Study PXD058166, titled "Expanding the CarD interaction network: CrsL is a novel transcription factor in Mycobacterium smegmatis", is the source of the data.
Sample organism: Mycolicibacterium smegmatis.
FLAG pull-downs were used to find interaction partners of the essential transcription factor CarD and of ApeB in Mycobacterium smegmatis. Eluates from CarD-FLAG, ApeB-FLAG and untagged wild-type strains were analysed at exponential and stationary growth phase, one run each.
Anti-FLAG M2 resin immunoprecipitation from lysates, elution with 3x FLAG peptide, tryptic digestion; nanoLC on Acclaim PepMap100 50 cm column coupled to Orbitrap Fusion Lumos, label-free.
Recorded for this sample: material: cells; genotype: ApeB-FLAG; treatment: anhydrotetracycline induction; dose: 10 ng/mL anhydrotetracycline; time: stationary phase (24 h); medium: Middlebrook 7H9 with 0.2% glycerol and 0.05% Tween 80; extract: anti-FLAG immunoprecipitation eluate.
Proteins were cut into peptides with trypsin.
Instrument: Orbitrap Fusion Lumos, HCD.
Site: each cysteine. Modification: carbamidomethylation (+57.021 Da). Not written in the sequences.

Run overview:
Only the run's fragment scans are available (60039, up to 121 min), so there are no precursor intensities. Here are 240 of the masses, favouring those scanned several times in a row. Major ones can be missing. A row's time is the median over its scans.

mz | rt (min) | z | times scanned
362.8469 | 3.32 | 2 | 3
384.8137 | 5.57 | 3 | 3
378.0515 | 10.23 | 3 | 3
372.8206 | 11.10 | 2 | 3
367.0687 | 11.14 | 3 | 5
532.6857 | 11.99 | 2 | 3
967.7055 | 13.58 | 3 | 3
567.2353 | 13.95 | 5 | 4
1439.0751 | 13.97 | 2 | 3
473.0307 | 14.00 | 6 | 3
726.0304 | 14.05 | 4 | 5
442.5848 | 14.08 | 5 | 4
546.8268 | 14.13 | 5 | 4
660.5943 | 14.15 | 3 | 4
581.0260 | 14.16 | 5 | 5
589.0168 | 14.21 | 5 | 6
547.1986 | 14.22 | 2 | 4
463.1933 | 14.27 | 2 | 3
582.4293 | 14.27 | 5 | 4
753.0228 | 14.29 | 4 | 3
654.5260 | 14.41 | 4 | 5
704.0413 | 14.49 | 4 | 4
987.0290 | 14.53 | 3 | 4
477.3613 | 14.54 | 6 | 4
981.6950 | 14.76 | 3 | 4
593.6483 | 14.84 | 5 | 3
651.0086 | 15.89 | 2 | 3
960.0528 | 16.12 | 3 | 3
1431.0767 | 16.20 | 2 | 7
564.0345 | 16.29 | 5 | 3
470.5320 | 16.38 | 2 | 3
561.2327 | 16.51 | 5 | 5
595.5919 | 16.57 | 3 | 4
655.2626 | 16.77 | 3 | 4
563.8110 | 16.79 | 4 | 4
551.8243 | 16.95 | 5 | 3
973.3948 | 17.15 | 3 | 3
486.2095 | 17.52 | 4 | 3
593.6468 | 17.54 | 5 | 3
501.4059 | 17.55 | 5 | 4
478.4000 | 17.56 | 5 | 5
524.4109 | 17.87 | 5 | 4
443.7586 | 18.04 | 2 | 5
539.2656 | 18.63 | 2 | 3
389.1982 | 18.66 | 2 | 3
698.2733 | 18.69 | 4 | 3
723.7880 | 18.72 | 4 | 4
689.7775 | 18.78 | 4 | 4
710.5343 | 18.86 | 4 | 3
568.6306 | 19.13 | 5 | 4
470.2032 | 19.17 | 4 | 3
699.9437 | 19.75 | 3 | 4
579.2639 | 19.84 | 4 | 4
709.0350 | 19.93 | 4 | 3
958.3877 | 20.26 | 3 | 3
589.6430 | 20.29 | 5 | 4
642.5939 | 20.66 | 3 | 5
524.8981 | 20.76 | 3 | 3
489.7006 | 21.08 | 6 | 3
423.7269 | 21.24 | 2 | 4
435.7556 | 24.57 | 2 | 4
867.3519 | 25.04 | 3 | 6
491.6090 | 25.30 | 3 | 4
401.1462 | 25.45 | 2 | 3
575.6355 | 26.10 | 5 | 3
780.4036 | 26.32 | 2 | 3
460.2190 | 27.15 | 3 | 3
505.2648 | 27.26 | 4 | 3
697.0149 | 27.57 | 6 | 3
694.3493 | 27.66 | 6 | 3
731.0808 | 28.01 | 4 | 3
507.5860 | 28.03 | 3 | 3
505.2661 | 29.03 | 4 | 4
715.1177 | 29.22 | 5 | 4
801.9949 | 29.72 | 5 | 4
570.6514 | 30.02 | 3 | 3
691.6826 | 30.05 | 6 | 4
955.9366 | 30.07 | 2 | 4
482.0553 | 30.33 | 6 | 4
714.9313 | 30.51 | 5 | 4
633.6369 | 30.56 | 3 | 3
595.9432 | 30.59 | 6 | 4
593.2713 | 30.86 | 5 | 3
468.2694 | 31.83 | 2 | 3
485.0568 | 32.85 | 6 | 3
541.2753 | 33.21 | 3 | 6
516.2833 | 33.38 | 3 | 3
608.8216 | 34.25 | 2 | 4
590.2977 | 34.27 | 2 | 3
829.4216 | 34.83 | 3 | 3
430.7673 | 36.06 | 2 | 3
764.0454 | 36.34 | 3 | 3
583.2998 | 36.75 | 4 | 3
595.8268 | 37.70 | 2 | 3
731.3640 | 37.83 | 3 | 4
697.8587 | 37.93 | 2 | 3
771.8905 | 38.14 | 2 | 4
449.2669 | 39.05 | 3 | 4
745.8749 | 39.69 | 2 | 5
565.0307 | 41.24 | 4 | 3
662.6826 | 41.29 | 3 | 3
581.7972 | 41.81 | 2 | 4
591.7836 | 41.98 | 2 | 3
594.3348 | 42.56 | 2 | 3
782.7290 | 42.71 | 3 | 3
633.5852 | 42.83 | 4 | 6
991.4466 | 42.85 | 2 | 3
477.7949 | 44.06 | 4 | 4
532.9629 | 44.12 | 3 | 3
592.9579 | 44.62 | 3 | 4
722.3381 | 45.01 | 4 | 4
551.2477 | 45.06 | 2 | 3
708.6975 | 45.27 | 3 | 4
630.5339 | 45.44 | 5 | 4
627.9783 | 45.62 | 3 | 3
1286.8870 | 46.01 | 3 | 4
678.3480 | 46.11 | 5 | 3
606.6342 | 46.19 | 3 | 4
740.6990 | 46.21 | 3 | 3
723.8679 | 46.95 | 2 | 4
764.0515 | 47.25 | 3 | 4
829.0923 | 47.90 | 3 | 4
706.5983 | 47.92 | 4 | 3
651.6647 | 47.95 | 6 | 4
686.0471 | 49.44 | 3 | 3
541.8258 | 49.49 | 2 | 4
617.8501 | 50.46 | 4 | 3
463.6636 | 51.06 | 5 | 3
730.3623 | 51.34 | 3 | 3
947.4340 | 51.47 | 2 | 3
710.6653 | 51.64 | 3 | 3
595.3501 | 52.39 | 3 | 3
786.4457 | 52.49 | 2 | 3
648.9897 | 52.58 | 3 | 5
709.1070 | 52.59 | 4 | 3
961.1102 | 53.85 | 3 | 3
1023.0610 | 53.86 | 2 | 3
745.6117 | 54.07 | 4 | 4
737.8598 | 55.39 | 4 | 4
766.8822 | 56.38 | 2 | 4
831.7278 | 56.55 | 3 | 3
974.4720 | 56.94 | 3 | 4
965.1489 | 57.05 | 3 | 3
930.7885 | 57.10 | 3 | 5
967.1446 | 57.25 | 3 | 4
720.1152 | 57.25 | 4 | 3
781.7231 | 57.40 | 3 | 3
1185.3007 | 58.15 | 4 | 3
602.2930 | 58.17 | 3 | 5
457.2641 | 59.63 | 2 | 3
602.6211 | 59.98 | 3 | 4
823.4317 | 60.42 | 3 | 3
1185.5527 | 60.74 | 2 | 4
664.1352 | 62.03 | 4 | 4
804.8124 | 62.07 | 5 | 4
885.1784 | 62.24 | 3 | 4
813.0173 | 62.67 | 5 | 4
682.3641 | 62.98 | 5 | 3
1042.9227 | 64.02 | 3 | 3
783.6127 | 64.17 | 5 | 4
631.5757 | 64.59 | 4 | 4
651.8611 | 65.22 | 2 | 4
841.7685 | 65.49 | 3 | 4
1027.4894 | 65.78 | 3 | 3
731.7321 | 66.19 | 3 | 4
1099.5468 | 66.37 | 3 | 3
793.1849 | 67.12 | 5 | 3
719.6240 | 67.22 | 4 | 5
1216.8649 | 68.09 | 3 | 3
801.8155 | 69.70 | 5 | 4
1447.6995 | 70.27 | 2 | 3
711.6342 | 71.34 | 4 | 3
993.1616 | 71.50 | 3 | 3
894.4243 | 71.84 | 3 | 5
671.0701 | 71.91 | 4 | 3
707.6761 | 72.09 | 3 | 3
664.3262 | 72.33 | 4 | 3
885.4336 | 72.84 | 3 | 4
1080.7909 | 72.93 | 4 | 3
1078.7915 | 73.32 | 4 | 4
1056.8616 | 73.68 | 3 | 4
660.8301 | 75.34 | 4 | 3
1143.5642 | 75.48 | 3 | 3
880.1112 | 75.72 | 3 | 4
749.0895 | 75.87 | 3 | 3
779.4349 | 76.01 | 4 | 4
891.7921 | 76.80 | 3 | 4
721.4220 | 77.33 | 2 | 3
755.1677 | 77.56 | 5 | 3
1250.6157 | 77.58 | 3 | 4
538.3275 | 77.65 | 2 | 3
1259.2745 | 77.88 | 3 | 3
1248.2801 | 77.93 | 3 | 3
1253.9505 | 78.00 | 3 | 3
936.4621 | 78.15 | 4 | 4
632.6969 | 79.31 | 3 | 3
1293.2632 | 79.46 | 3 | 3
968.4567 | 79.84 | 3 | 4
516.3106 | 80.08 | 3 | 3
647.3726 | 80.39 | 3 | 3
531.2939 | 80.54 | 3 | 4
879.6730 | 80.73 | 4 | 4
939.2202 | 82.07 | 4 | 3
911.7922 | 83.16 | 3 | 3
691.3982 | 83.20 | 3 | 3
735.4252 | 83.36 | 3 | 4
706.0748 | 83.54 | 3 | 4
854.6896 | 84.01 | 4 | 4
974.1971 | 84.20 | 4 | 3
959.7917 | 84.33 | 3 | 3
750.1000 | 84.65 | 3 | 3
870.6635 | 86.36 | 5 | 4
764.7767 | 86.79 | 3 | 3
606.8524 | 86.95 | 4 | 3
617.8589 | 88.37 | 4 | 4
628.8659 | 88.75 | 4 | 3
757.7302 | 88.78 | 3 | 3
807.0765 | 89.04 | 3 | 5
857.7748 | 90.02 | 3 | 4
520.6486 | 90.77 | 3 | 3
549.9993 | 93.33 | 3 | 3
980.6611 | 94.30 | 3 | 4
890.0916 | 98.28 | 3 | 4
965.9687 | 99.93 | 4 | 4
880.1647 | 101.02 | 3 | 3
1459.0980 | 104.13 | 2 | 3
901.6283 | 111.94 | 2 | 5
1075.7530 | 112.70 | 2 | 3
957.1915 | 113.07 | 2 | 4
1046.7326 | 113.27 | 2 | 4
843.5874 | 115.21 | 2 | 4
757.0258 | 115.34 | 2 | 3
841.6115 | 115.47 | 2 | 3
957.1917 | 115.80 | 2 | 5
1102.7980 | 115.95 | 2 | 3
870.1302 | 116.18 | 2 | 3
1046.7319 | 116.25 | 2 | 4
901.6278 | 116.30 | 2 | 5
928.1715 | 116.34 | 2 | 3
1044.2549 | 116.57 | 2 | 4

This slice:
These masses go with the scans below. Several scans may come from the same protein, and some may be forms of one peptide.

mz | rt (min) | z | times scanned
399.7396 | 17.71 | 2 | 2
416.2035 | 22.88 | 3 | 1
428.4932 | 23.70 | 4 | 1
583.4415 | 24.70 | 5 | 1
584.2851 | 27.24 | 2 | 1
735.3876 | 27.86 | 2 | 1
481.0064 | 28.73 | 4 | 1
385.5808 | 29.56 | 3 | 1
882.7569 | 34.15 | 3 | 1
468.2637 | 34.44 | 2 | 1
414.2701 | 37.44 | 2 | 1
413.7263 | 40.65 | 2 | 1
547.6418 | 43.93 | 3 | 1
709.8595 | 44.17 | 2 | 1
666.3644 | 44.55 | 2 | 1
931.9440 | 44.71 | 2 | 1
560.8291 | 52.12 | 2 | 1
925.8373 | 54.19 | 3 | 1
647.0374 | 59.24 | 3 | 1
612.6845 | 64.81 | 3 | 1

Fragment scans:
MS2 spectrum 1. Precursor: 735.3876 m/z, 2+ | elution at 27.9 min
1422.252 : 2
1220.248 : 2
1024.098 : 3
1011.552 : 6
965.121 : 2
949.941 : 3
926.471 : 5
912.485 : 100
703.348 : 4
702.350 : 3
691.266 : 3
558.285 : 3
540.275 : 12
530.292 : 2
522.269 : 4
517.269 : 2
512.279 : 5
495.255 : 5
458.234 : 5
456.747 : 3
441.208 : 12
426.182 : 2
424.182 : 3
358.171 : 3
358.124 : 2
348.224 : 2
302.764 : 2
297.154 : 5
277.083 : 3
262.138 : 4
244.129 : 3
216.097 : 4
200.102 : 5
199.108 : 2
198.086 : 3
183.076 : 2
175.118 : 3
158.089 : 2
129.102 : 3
Peak labels:
175.118  y1
517.269  y5
702.350  y7
912.485  y9
456.747  y9^2
1011.552  y10
244.129  b3
358.171  b4
558.285  b6
441.208  b5-H2O
540.275  b6-H2O
530.292  a6
198.086  internal-NT-H2O
200.102  internal-QA
216.097  internal-NT
Sequence: SGVNTVPLGQAEAAR
Assignment confidence: 99%
Also possible: none
Protein: Glutamate permease (MSMEG_2726, A0QVX2)

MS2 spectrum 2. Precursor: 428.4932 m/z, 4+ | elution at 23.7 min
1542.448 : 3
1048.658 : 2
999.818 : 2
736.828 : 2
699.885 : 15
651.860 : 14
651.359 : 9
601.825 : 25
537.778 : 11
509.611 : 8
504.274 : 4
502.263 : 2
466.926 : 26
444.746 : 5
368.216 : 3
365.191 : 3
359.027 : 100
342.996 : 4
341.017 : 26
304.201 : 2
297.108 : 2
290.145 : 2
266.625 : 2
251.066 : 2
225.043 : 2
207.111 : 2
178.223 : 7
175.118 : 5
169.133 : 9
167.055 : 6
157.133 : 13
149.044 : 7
Peak labels:
175.118  y1
504.274  y4
444.746  y7^2
502.263  y8^2
537.778  y9^2
601.825  y10^2
651.359  y11^2
699.885  y12^2
466.926  y12^3
509.611  y14^3
157.133  a2
651.860  y11^2 isotope
Sequence: AIGAPVKADRLDVTER
Assignment confidence: 99%
Also possible: none
Protein: Putative oxidoreductase SadH (MSMEI_4926, I7FJ79)

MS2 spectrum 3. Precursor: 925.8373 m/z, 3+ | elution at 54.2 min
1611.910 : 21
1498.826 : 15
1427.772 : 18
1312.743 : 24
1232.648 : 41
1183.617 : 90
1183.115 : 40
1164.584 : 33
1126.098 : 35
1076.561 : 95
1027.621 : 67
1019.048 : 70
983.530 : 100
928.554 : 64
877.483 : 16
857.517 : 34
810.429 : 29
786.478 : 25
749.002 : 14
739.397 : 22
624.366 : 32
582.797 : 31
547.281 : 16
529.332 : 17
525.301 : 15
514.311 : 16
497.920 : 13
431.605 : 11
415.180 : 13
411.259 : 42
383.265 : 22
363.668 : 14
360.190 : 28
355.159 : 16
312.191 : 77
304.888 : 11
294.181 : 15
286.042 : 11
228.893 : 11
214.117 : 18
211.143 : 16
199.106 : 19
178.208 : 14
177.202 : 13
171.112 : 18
Peak labels:
529.332  y5
786.478  y7
857.517  y8
928.554  y9
1027.621  y10
514.311  y10^2
1312.743  y13
1427.772  y14
1498.826  y15
1611.910  y16
877.483  y18^2
983.530  y20^2
1019.048  y21^2
1076.561  y22^2
1126.098  y23^2
1183.115  y24^2
1232.648  y25^2
199.106  b2
312.191  b3
411.259  b4
525.301  b5
624.366  b6
739.397  b7
810.429  b8
1164.584  b12
294.181  b3-H2O
171.112  a2
383.265  a4
211.143  internal-PI
214.117  internal-VN
355.159  internal-APDA
415.180  internal-LADD
1183.617  y24^2 isotope
Sequence: TPIVNVDAPDAALADDAVVAATRPSVVK
Assignment confidence: 98%
Also possible: none
Protein: Membrane-associated serine protease (MSMEI_6024, I7GFH5)

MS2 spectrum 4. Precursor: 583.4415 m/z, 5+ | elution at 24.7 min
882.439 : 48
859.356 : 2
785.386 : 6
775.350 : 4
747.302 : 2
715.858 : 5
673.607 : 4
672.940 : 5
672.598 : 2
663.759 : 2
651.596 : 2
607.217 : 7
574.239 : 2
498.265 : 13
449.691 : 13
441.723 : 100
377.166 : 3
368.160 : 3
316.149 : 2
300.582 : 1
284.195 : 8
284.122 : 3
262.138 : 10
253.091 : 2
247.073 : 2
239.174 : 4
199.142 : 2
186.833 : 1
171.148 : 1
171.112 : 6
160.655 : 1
Peak labels: no ion series assigned
Sequence: none found

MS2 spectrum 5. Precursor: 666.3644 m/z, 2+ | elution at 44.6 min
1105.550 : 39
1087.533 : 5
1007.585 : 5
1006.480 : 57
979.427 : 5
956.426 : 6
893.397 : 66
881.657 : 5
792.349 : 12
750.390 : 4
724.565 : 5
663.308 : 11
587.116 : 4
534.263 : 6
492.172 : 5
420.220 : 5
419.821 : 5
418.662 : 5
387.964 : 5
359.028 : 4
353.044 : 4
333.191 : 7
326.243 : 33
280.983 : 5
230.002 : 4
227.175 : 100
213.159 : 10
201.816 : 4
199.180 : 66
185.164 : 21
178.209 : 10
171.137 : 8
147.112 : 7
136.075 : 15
Peak labels:
147.112  y1
333.191  y2
420.220  y3
534.263  y4
663.308  y5
792.349  y6
893.397  y7
1006.480  y8
1105.550  y9
227.175  b2
326.243  b3
1087.533  y9-H2O
199.180  a2
185.164  internal-LV-CO
213.159  internal-LV
Sequence: LLVITEENSWK
Assignment confidence: 99%
Also possible: none
Protein: Pyridoxamine 5'-phosphate oxidase family protein (MSMEG_3863, A0QZ16)

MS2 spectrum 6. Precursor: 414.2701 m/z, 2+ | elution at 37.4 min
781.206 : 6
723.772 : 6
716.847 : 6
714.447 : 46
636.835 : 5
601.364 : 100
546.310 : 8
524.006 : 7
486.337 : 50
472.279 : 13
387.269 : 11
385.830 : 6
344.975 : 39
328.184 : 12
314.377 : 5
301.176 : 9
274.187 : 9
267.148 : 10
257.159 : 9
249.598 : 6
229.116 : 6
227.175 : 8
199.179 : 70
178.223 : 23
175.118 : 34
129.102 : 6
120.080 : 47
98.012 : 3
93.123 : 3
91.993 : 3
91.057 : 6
Peak labels:
175.118  y1
274.187  y2
387.269  y3
486.337  y4
601.364  y5
714.447  y6
227.175  b2
257.159  y2-NH3
199.179  a2
229.116  internal-LD
328.184  internal-LDV
Sequence: ILDVIVR
Assignment confidence: 99%
Also possible: none
Protein: Putative oxidoreductase SadH (MSMEI_4926, I7FJ79)

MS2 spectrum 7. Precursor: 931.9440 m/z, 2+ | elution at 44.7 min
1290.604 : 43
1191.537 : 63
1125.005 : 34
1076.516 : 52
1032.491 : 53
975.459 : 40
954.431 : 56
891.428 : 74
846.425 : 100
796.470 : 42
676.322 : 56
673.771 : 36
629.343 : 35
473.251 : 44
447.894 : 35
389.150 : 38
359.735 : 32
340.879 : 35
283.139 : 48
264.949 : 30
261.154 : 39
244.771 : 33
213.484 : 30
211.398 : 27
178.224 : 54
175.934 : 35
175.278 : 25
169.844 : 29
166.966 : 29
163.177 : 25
Peak labels:
676.322  y6
846.425  y8
975.459  y9
1076.516  y10
1191.537  y11
1290.604  y12
Sequence: LAICDVDTEGLAATEER
Assignment confidence: 90%
Also possible: none
Protein: Putative oxidoreductase SadH (MSMEI_4926, I7FJ79)
Probably co-isolated: CLKAPILSDSSCKSAYPGQITSNM(+15.99)FCAGYLEGGK, charge 4, m/z 932.44; its peaks: y3 261.154, b4 473.251, b7 796.470, y9 954.431

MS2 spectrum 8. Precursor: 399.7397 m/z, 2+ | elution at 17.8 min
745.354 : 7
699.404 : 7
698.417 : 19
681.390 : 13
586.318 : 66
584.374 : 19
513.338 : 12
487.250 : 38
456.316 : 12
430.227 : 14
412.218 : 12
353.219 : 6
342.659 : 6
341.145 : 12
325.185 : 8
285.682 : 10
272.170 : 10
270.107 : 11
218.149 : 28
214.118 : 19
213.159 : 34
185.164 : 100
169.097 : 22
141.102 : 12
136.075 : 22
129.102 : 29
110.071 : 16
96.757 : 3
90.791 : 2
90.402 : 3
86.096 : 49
Peak labels:
218.149  y2
430.227  y4
487.250  y5
586.318  y6
699.404  y7
213.159  b2
129.102  y1-H2O
412.218  y4-H2O
681.390  y7-H2O
185.164  a2
270.107  internal-GPD
341.145  internal-GPDA
86.096  imm. L/I
Sequence: VLVGPDAK
Assignment confidence: 99%
Also possible: none
Protein: Putative oxidoreductase SadH (MSMEI_4926, I7FJ79)

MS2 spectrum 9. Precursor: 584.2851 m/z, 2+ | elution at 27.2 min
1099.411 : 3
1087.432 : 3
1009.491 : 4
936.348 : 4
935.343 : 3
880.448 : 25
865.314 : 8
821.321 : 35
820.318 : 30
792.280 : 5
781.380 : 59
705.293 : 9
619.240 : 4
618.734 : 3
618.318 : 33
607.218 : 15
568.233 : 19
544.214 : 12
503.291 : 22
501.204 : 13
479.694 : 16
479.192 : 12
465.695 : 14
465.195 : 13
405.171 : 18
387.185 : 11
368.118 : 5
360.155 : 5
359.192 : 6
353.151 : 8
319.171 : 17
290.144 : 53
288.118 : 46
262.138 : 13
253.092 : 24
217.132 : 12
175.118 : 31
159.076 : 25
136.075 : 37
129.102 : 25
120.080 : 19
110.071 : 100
Peak labels:
175.118  y1
319.171  y3
503.291  y5
618.318  y6
781.380  y7
880.448  y8
1009.491  y9
159.076  b2
288.118  b3
387.185  b4
359.192  a4
136.075  imm. Y
Sequence: TGEVYDAIGSR
Assignment confidence: 99%
Also possible: none
Protein: Pyridoxamine 5'-phosphate oxidase family protein (MSMEG_3863, A0QZ16)
Probably co-isolated: NRDDGFDHEPFDDDHYDDHYDDR, charge 5, m/z 582.82; its peaks: y2 290.144, y3 405.171, b4 501.204, y4 568.233, b6 705.293, b7 820.318, y7 935.343

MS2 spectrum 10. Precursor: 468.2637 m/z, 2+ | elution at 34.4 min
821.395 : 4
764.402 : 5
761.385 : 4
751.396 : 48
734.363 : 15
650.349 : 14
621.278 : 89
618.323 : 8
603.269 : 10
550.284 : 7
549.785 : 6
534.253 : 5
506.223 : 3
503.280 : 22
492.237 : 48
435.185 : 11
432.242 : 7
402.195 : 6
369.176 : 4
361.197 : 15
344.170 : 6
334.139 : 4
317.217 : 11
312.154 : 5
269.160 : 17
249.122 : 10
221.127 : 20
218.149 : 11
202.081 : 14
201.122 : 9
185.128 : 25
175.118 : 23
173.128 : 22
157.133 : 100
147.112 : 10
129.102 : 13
Peak labels:
147.112  y1
218.149  y2
317.217  y3
432.242  y4
503.280  y5
650.349  y6
751.396  y7
185.128  b2
129.102  y1-H2O
201.122  y2-NH3
734.363  y7-NH3
157.133  a2
221.127  internal-TF-CO
249.122  internal-TF
334.139  internal-FAD
435.185  internal-TFAD
Sequence: AITFADVAK
Assignment confidence: 99%
Also possible: none
Protein: Pyridoxamine 5'-phosphate oxidase family protein (MSMEG_3863, A0QZ16)

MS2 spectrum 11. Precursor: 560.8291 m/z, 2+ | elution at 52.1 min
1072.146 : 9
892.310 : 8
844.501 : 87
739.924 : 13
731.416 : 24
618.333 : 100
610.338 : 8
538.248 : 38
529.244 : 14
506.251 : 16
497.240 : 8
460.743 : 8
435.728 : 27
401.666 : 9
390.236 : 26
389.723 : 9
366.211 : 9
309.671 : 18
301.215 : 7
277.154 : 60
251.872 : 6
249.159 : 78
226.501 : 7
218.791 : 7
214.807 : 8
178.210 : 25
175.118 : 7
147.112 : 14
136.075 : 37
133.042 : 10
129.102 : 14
Peak labels:
175.118  y1
618.333  y5
309.671  y5^2
731.416  y6
366.211  y6^2
844.501  y7
277.154  b2
390.236  b3
249.159  a2
136.075  imm. Y
Sequence: YILLPQAFR
Assignment confidence: 95%
Also possible: none
Protein: Glutamate permease (MSMEG_2726, A0QVX2)

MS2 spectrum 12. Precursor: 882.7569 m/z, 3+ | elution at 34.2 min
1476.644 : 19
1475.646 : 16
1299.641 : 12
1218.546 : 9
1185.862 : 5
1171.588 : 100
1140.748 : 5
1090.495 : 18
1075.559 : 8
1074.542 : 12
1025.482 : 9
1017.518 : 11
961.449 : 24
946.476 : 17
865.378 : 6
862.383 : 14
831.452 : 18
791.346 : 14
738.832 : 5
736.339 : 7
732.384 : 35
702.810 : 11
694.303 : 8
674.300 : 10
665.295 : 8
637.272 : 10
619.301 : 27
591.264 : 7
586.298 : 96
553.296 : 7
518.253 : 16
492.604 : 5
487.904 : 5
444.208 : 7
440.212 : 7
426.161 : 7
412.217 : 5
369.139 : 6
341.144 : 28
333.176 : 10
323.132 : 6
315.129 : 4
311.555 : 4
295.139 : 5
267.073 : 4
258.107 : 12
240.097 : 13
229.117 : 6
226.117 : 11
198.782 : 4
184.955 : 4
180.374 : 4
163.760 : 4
Peak labels:
333.176  y3
518.253  y5
619.301  y6
732.384  y7
831.452  y8
946.476  y9
1017.518  y10
1074.542  y11
1171.588  y12
586.298  y12^2
1299.641  y14
226.117  b3
591.264  b6
791.346  b8
862.383  b9
961.449  b10
1090.495  b11
1218.546  b12
674.300  b13^2
702.810  b14^2
1475.646  b15
444.208  y4-NH3
665.295  b13-H2O^2
694.303  b14-NH3^2
229.117  internal-VE
240.097  internal-EQ-H2O
258.107  internal-EQ
315.129  internal-QEG
341.144  internal-PGAD
440.212  internal-PGADV
553.296  internal-PGADVL
637.272  internal-PMHAEA
1476.644  b15 isotope
Sequence: GPAPMHAEAVEQEGAPGADVLTGQADK
Assignment confidence: 99%
Also possible: none
Protein: Glutamate transporter permease protein GluD (MSMEG_2725, A0QVX1)

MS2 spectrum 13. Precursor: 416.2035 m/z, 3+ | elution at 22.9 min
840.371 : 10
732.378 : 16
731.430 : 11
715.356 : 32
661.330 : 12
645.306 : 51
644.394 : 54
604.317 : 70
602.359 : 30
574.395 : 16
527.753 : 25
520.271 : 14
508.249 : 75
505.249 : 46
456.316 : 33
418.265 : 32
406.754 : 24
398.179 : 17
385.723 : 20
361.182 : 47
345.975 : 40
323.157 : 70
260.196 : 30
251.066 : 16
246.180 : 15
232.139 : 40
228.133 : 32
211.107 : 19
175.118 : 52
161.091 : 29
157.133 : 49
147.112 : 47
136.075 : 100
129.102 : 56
Peak labels: no ion series assigned
Sequence: none found

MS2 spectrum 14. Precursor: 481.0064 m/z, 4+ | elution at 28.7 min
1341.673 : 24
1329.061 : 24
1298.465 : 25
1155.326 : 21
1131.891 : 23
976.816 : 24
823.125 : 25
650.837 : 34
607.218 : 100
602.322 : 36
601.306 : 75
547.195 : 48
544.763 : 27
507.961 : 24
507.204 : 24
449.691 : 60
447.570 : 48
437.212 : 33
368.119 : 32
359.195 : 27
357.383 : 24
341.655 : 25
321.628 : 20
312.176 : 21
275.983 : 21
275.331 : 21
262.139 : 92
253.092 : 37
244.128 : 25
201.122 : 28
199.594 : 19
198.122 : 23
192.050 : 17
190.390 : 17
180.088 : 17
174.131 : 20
Peak labels:
312.176  y2
544.763  y9^2
601.306  y10^2
650.837  y11^2
437.212  b4
Sequence: IGHEIAVIDRDATAFHR
Assignment confidence: 90%
Also possible: none
Protein: Trk system potassium uptake protein TrkA (MSMEG_2771, A0QW14)

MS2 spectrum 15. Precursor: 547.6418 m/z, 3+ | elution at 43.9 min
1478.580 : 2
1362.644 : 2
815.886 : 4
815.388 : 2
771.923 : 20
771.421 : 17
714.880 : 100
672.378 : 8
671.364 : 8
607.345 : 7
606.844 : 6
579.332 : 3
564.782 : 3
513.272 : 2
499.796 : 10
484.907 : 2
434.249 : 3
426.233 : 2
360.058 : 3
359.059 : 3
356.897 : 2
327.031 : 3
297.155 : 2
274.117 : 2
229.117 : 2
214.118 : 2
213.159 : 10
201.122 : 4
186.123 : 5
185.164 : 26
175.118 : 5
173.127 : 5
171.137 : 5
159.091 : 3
Peak labels:
175.118  y1
672.378  y5
499.796  y8^2
606.844  y10^2
671.364  y11^2
714.880  y12^2
771.421  y13^2
213.159  b2
185.164  a2
173.127  internal-LS-CO
201.122  internal-LS
229.117  internal-EV
159.091  imm. W
607.345  y10^2 isotope
771.923  y13^2 isotope
Sequence: VLSEVDRVAPTWLR
Assignment confidence: 99%
Also possible: none
Protein: Membrane-associated serine protease (MSMEI_6024, I7GFH5)

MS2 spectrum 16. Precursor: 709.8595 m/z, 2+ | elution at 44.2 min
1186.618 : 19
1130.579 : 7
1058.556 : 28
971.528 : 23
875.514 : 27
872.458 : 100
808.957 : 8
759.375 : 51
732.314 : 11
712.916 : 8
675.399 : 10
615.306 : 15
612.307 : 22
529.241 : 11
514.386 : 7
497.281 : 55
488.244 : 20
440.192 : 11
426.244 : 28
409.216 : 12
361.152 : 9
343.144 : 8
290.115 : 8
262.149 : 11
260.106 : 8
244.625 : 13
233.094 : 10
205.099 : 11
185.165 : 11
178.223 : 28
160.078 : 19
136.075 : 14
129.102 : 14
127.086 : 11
Peak labels:
426.244  y4
497.281  y5
612.307  y6
759.375  y7
872.458  y8
971.528  y9
1058.556  y10
1186.618  y12
233.094  b2
290.115  b3
361.152  b4
409.216  y4-NH3
343.144  b4-H2O
529.241  b6-H2O
205.099  a2
Sequence: MTGASVLFDAPGPR
Assignment confidence: 99%
Also possible: none
Protein: Glutamate transporter permease protein GluD (MSMEG_2725, A0QVX1)

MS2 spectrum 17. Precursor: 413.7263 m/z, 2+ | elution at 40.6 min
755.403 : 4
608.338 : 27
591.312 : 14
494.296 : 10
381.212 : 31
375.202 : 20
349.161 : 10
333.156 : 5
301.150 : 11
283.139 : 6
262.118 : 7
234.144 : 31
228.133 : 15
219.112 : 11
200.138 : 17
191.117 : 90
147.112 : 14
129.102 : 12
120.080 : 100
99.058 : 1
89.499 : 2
Peak labels:
147.112  y1
234.144  y2
381.212  y3
494.296  y4
608.338  y5
755.403  y6
219.112  b2
333.156  b3
129.102  y1-H2O
591.312  y5-NH3
191.117  a2
200.138  internal-NL-CO
228.133  internal-NL
262.118  internal-FN
375.202  internal-FNL
120.080  imm. F
Sequence: AFNLFSK
Assignment confidence: 99%
Also possible: none
Protein: Pyridoxamine 5'-phosphate oxidase family protein (MSMEG_3863, A0QZ16)

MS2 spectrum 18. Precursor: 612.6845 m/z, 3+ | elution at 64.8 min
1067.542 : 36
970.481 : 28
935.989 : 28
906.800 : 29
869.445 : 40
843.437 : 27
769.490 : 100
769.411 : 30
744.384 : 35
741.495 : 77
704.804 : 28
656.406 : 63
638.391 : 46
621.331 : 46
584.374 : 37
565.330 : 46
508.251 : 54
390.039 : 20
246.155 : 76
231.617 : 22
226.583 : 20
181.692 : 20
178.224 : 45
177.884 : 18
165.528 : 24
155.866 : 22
Peak labels:
246.155  y2
508.251  y4
621.331  y5
869.445  y7
970.481  y8
1067.542  y9
656.406  b6
769.490  b7
638.391  b6-H2O
741.495  a7
Sequence: RLSVLSLPTTFIFDAR
Assignment confidence: 90%
Also possible: none
Protein: Thiredoxin (MSMEG_5786, A0R4C6)

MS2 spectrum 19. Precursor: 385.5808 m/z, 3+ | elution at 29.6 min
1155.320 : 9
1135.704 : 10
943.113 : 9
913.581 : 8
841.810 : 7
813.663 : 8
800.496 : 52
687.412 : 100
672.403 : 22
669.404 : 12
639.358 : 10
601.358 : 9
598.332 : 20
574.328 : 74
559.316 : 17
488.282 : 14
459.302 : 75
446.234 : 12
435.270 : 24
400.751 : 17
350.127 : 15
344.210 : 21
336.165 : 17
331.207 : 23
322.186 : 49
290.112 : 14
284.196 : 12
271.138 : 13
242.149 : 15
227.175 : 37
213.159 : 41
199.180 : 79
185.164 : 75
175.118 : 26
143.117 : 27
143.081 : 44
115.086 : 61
Peak labels:
459.302  y4
574.328  y5
687.412  y6
344.210  y6^2
800.496  y7
400.751  y7^2
913.581  y8
143.081  b2
242.149  b3
669.404  y6-H2O
115.086  a2
185.164  internal-VI-CO
199.180  internal-II-CO
213.159  internal-VI
227.175  internal-II
284.196  internal-AVI
Sequence: AAVIILDGVRK
Assignment confidence: 99%
Also possible: none
Protein: Putative oxidoreductase SadH (MSMEI_4926, I7FJ79)

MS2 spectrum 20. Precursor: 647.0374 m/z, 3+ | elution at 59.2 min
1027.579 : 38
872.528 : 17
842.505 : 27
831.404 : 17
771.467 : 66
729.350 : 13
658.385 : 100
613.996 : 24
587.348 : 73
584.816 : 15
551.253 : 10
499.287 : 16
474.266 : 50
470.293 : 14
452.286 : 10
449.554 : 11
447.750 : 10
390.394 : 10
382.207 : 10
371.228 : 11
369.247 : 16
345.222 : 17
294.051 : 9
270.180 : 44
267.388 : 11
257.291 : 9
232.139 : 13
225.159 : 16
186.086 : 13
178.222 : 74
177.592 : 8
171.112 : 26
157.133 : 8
Peak labels:
232.139  y2
345.222  y3
474.266  y4
587.348  y5
658.385  y6
771.467  y7
842.505  y8
1027.579  y10
171.112  b2
270.180  b3
369.247  b4
470.293  b5
452.286  b5-H2O
186.086  internal-GQ
371.228  internal-AVVT
Sequence: VAVVTGAGSGIGQALAIELGR
Assignment confidence: 99%
Also possible: none
Protein: Putative oxidoreductase SadH (MSMEI_4926, I7FJ79)

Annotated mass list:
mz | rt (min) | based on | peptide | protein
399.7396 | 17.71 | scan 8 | VLVGPDAK | Putative oxidoreductase SadH (I7FJ79)
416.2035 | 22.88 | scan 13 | unassigned | -
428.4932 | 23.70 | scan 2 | AIGAPVKADRLDVTER | Putative oxidoreductase SadH (I7FJ79)
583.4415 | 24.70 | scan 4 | unassigned | -
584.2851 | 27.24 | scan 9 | TGEVYDAIGSR | Pyridoxamine 5'-phosphate oxidase family protein (A0QZ16)
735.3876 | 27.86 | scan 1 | SGVNTVPLGQAEAAR | Glutamate permease (A0QVX2)
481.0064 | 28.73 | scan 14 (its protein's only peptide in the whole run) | IGHEIAVIDRDATAFHR | Trk system potassium uptake protein TrkA (A0QW14) (rests on one peptide)
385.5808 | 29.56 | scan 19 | AAVIILDGVRK | Putative oxidoreductase SadH (I7FJ79)
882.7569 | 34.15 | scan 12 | GPAPMHAEAVEQEGAPGADVLTGQADK | Glutamate transporter permease protein GluD (A0QVX1)
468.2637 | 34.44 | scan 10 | AITFADVAK | Pyridoxamine 5'-phosphate oxidase family protein (A0QZ16)
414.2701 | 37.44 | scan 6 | ILDVIVR | Putative oxidoreductase SadH (I7FJ79)
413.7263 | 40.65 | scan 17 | AFNLFSK | Pyridoxamine 5'-phosphate oxidase family protein (A0QZ16)
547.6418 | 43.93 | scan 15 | VLSEVDRVAPTWLR | Membrane-associated serine protease (I7GFH5)
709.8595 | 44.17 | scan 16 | MTGASVLFDAPGPR | Glutamate transporter permease protein GluD (A0QVX1)
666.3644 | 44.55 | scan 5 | LLVITEENSWK | Pyridoxamine 5'-phosphate oxidase family protein (A0QZ16)
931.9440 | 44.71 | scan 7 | LAICDVDTEGLAATEER | Putative oxidoreductase SadH (I7FJ79)
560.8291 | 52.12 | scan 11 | YILLPQAFR | Glutamate permease (A0QVX2)
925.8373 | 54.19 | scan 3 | TPIVNVDAPDAALADDAVVAATRPSVVK | Membrane-associated serine protease (I7GFH5)
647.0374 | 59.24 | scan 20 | VAVVTGAGSGIGQALAIELGR | Putative oxidoreductase SadH (I7FJ79)
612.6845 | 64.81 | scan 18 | RLSVLSLPTTFIFDAR | Thiredoxin (A0R4C6)

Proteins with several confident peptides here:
- Scans 1 and 11: 2 peptides of Glutamate permease (MSMEG_2726, A0QVX2). These scans cover residues 117-131 and 143-151 of its 226 residues.
- Scans 2, 6, 7, 8, 19 and 20: 6 peptides of Putative oxidoreductase SadH (MSMEI_4926, I7FJ79). These scans cover residues 8-28, 33-49, 52-67, 225-235 and 240-254 of its 274 residues.
- Scans 3 and 15: 2 peptides of Membrane-associated serine protease (MSMEI_6024, I7GFH5). These scans cover residues 140-153 and 178-205 of its 396 residues.
- Scans 5, 9, 10 and 17: 4 peptides of Pyridoxamine 5'-phosphate oxidase family protein (MSMEG_3863, A0QZ16). These scans cover residues 2-10, 39-49, 87-97 and 104-110 of its 130 residues.
- Scans 12 and 16: 2 peptides of Glutamate transporter permease protein GluD (MSMEG_2725, A0QVX1). These scans cover residues 1-14 and 273-299 of its 299 residues.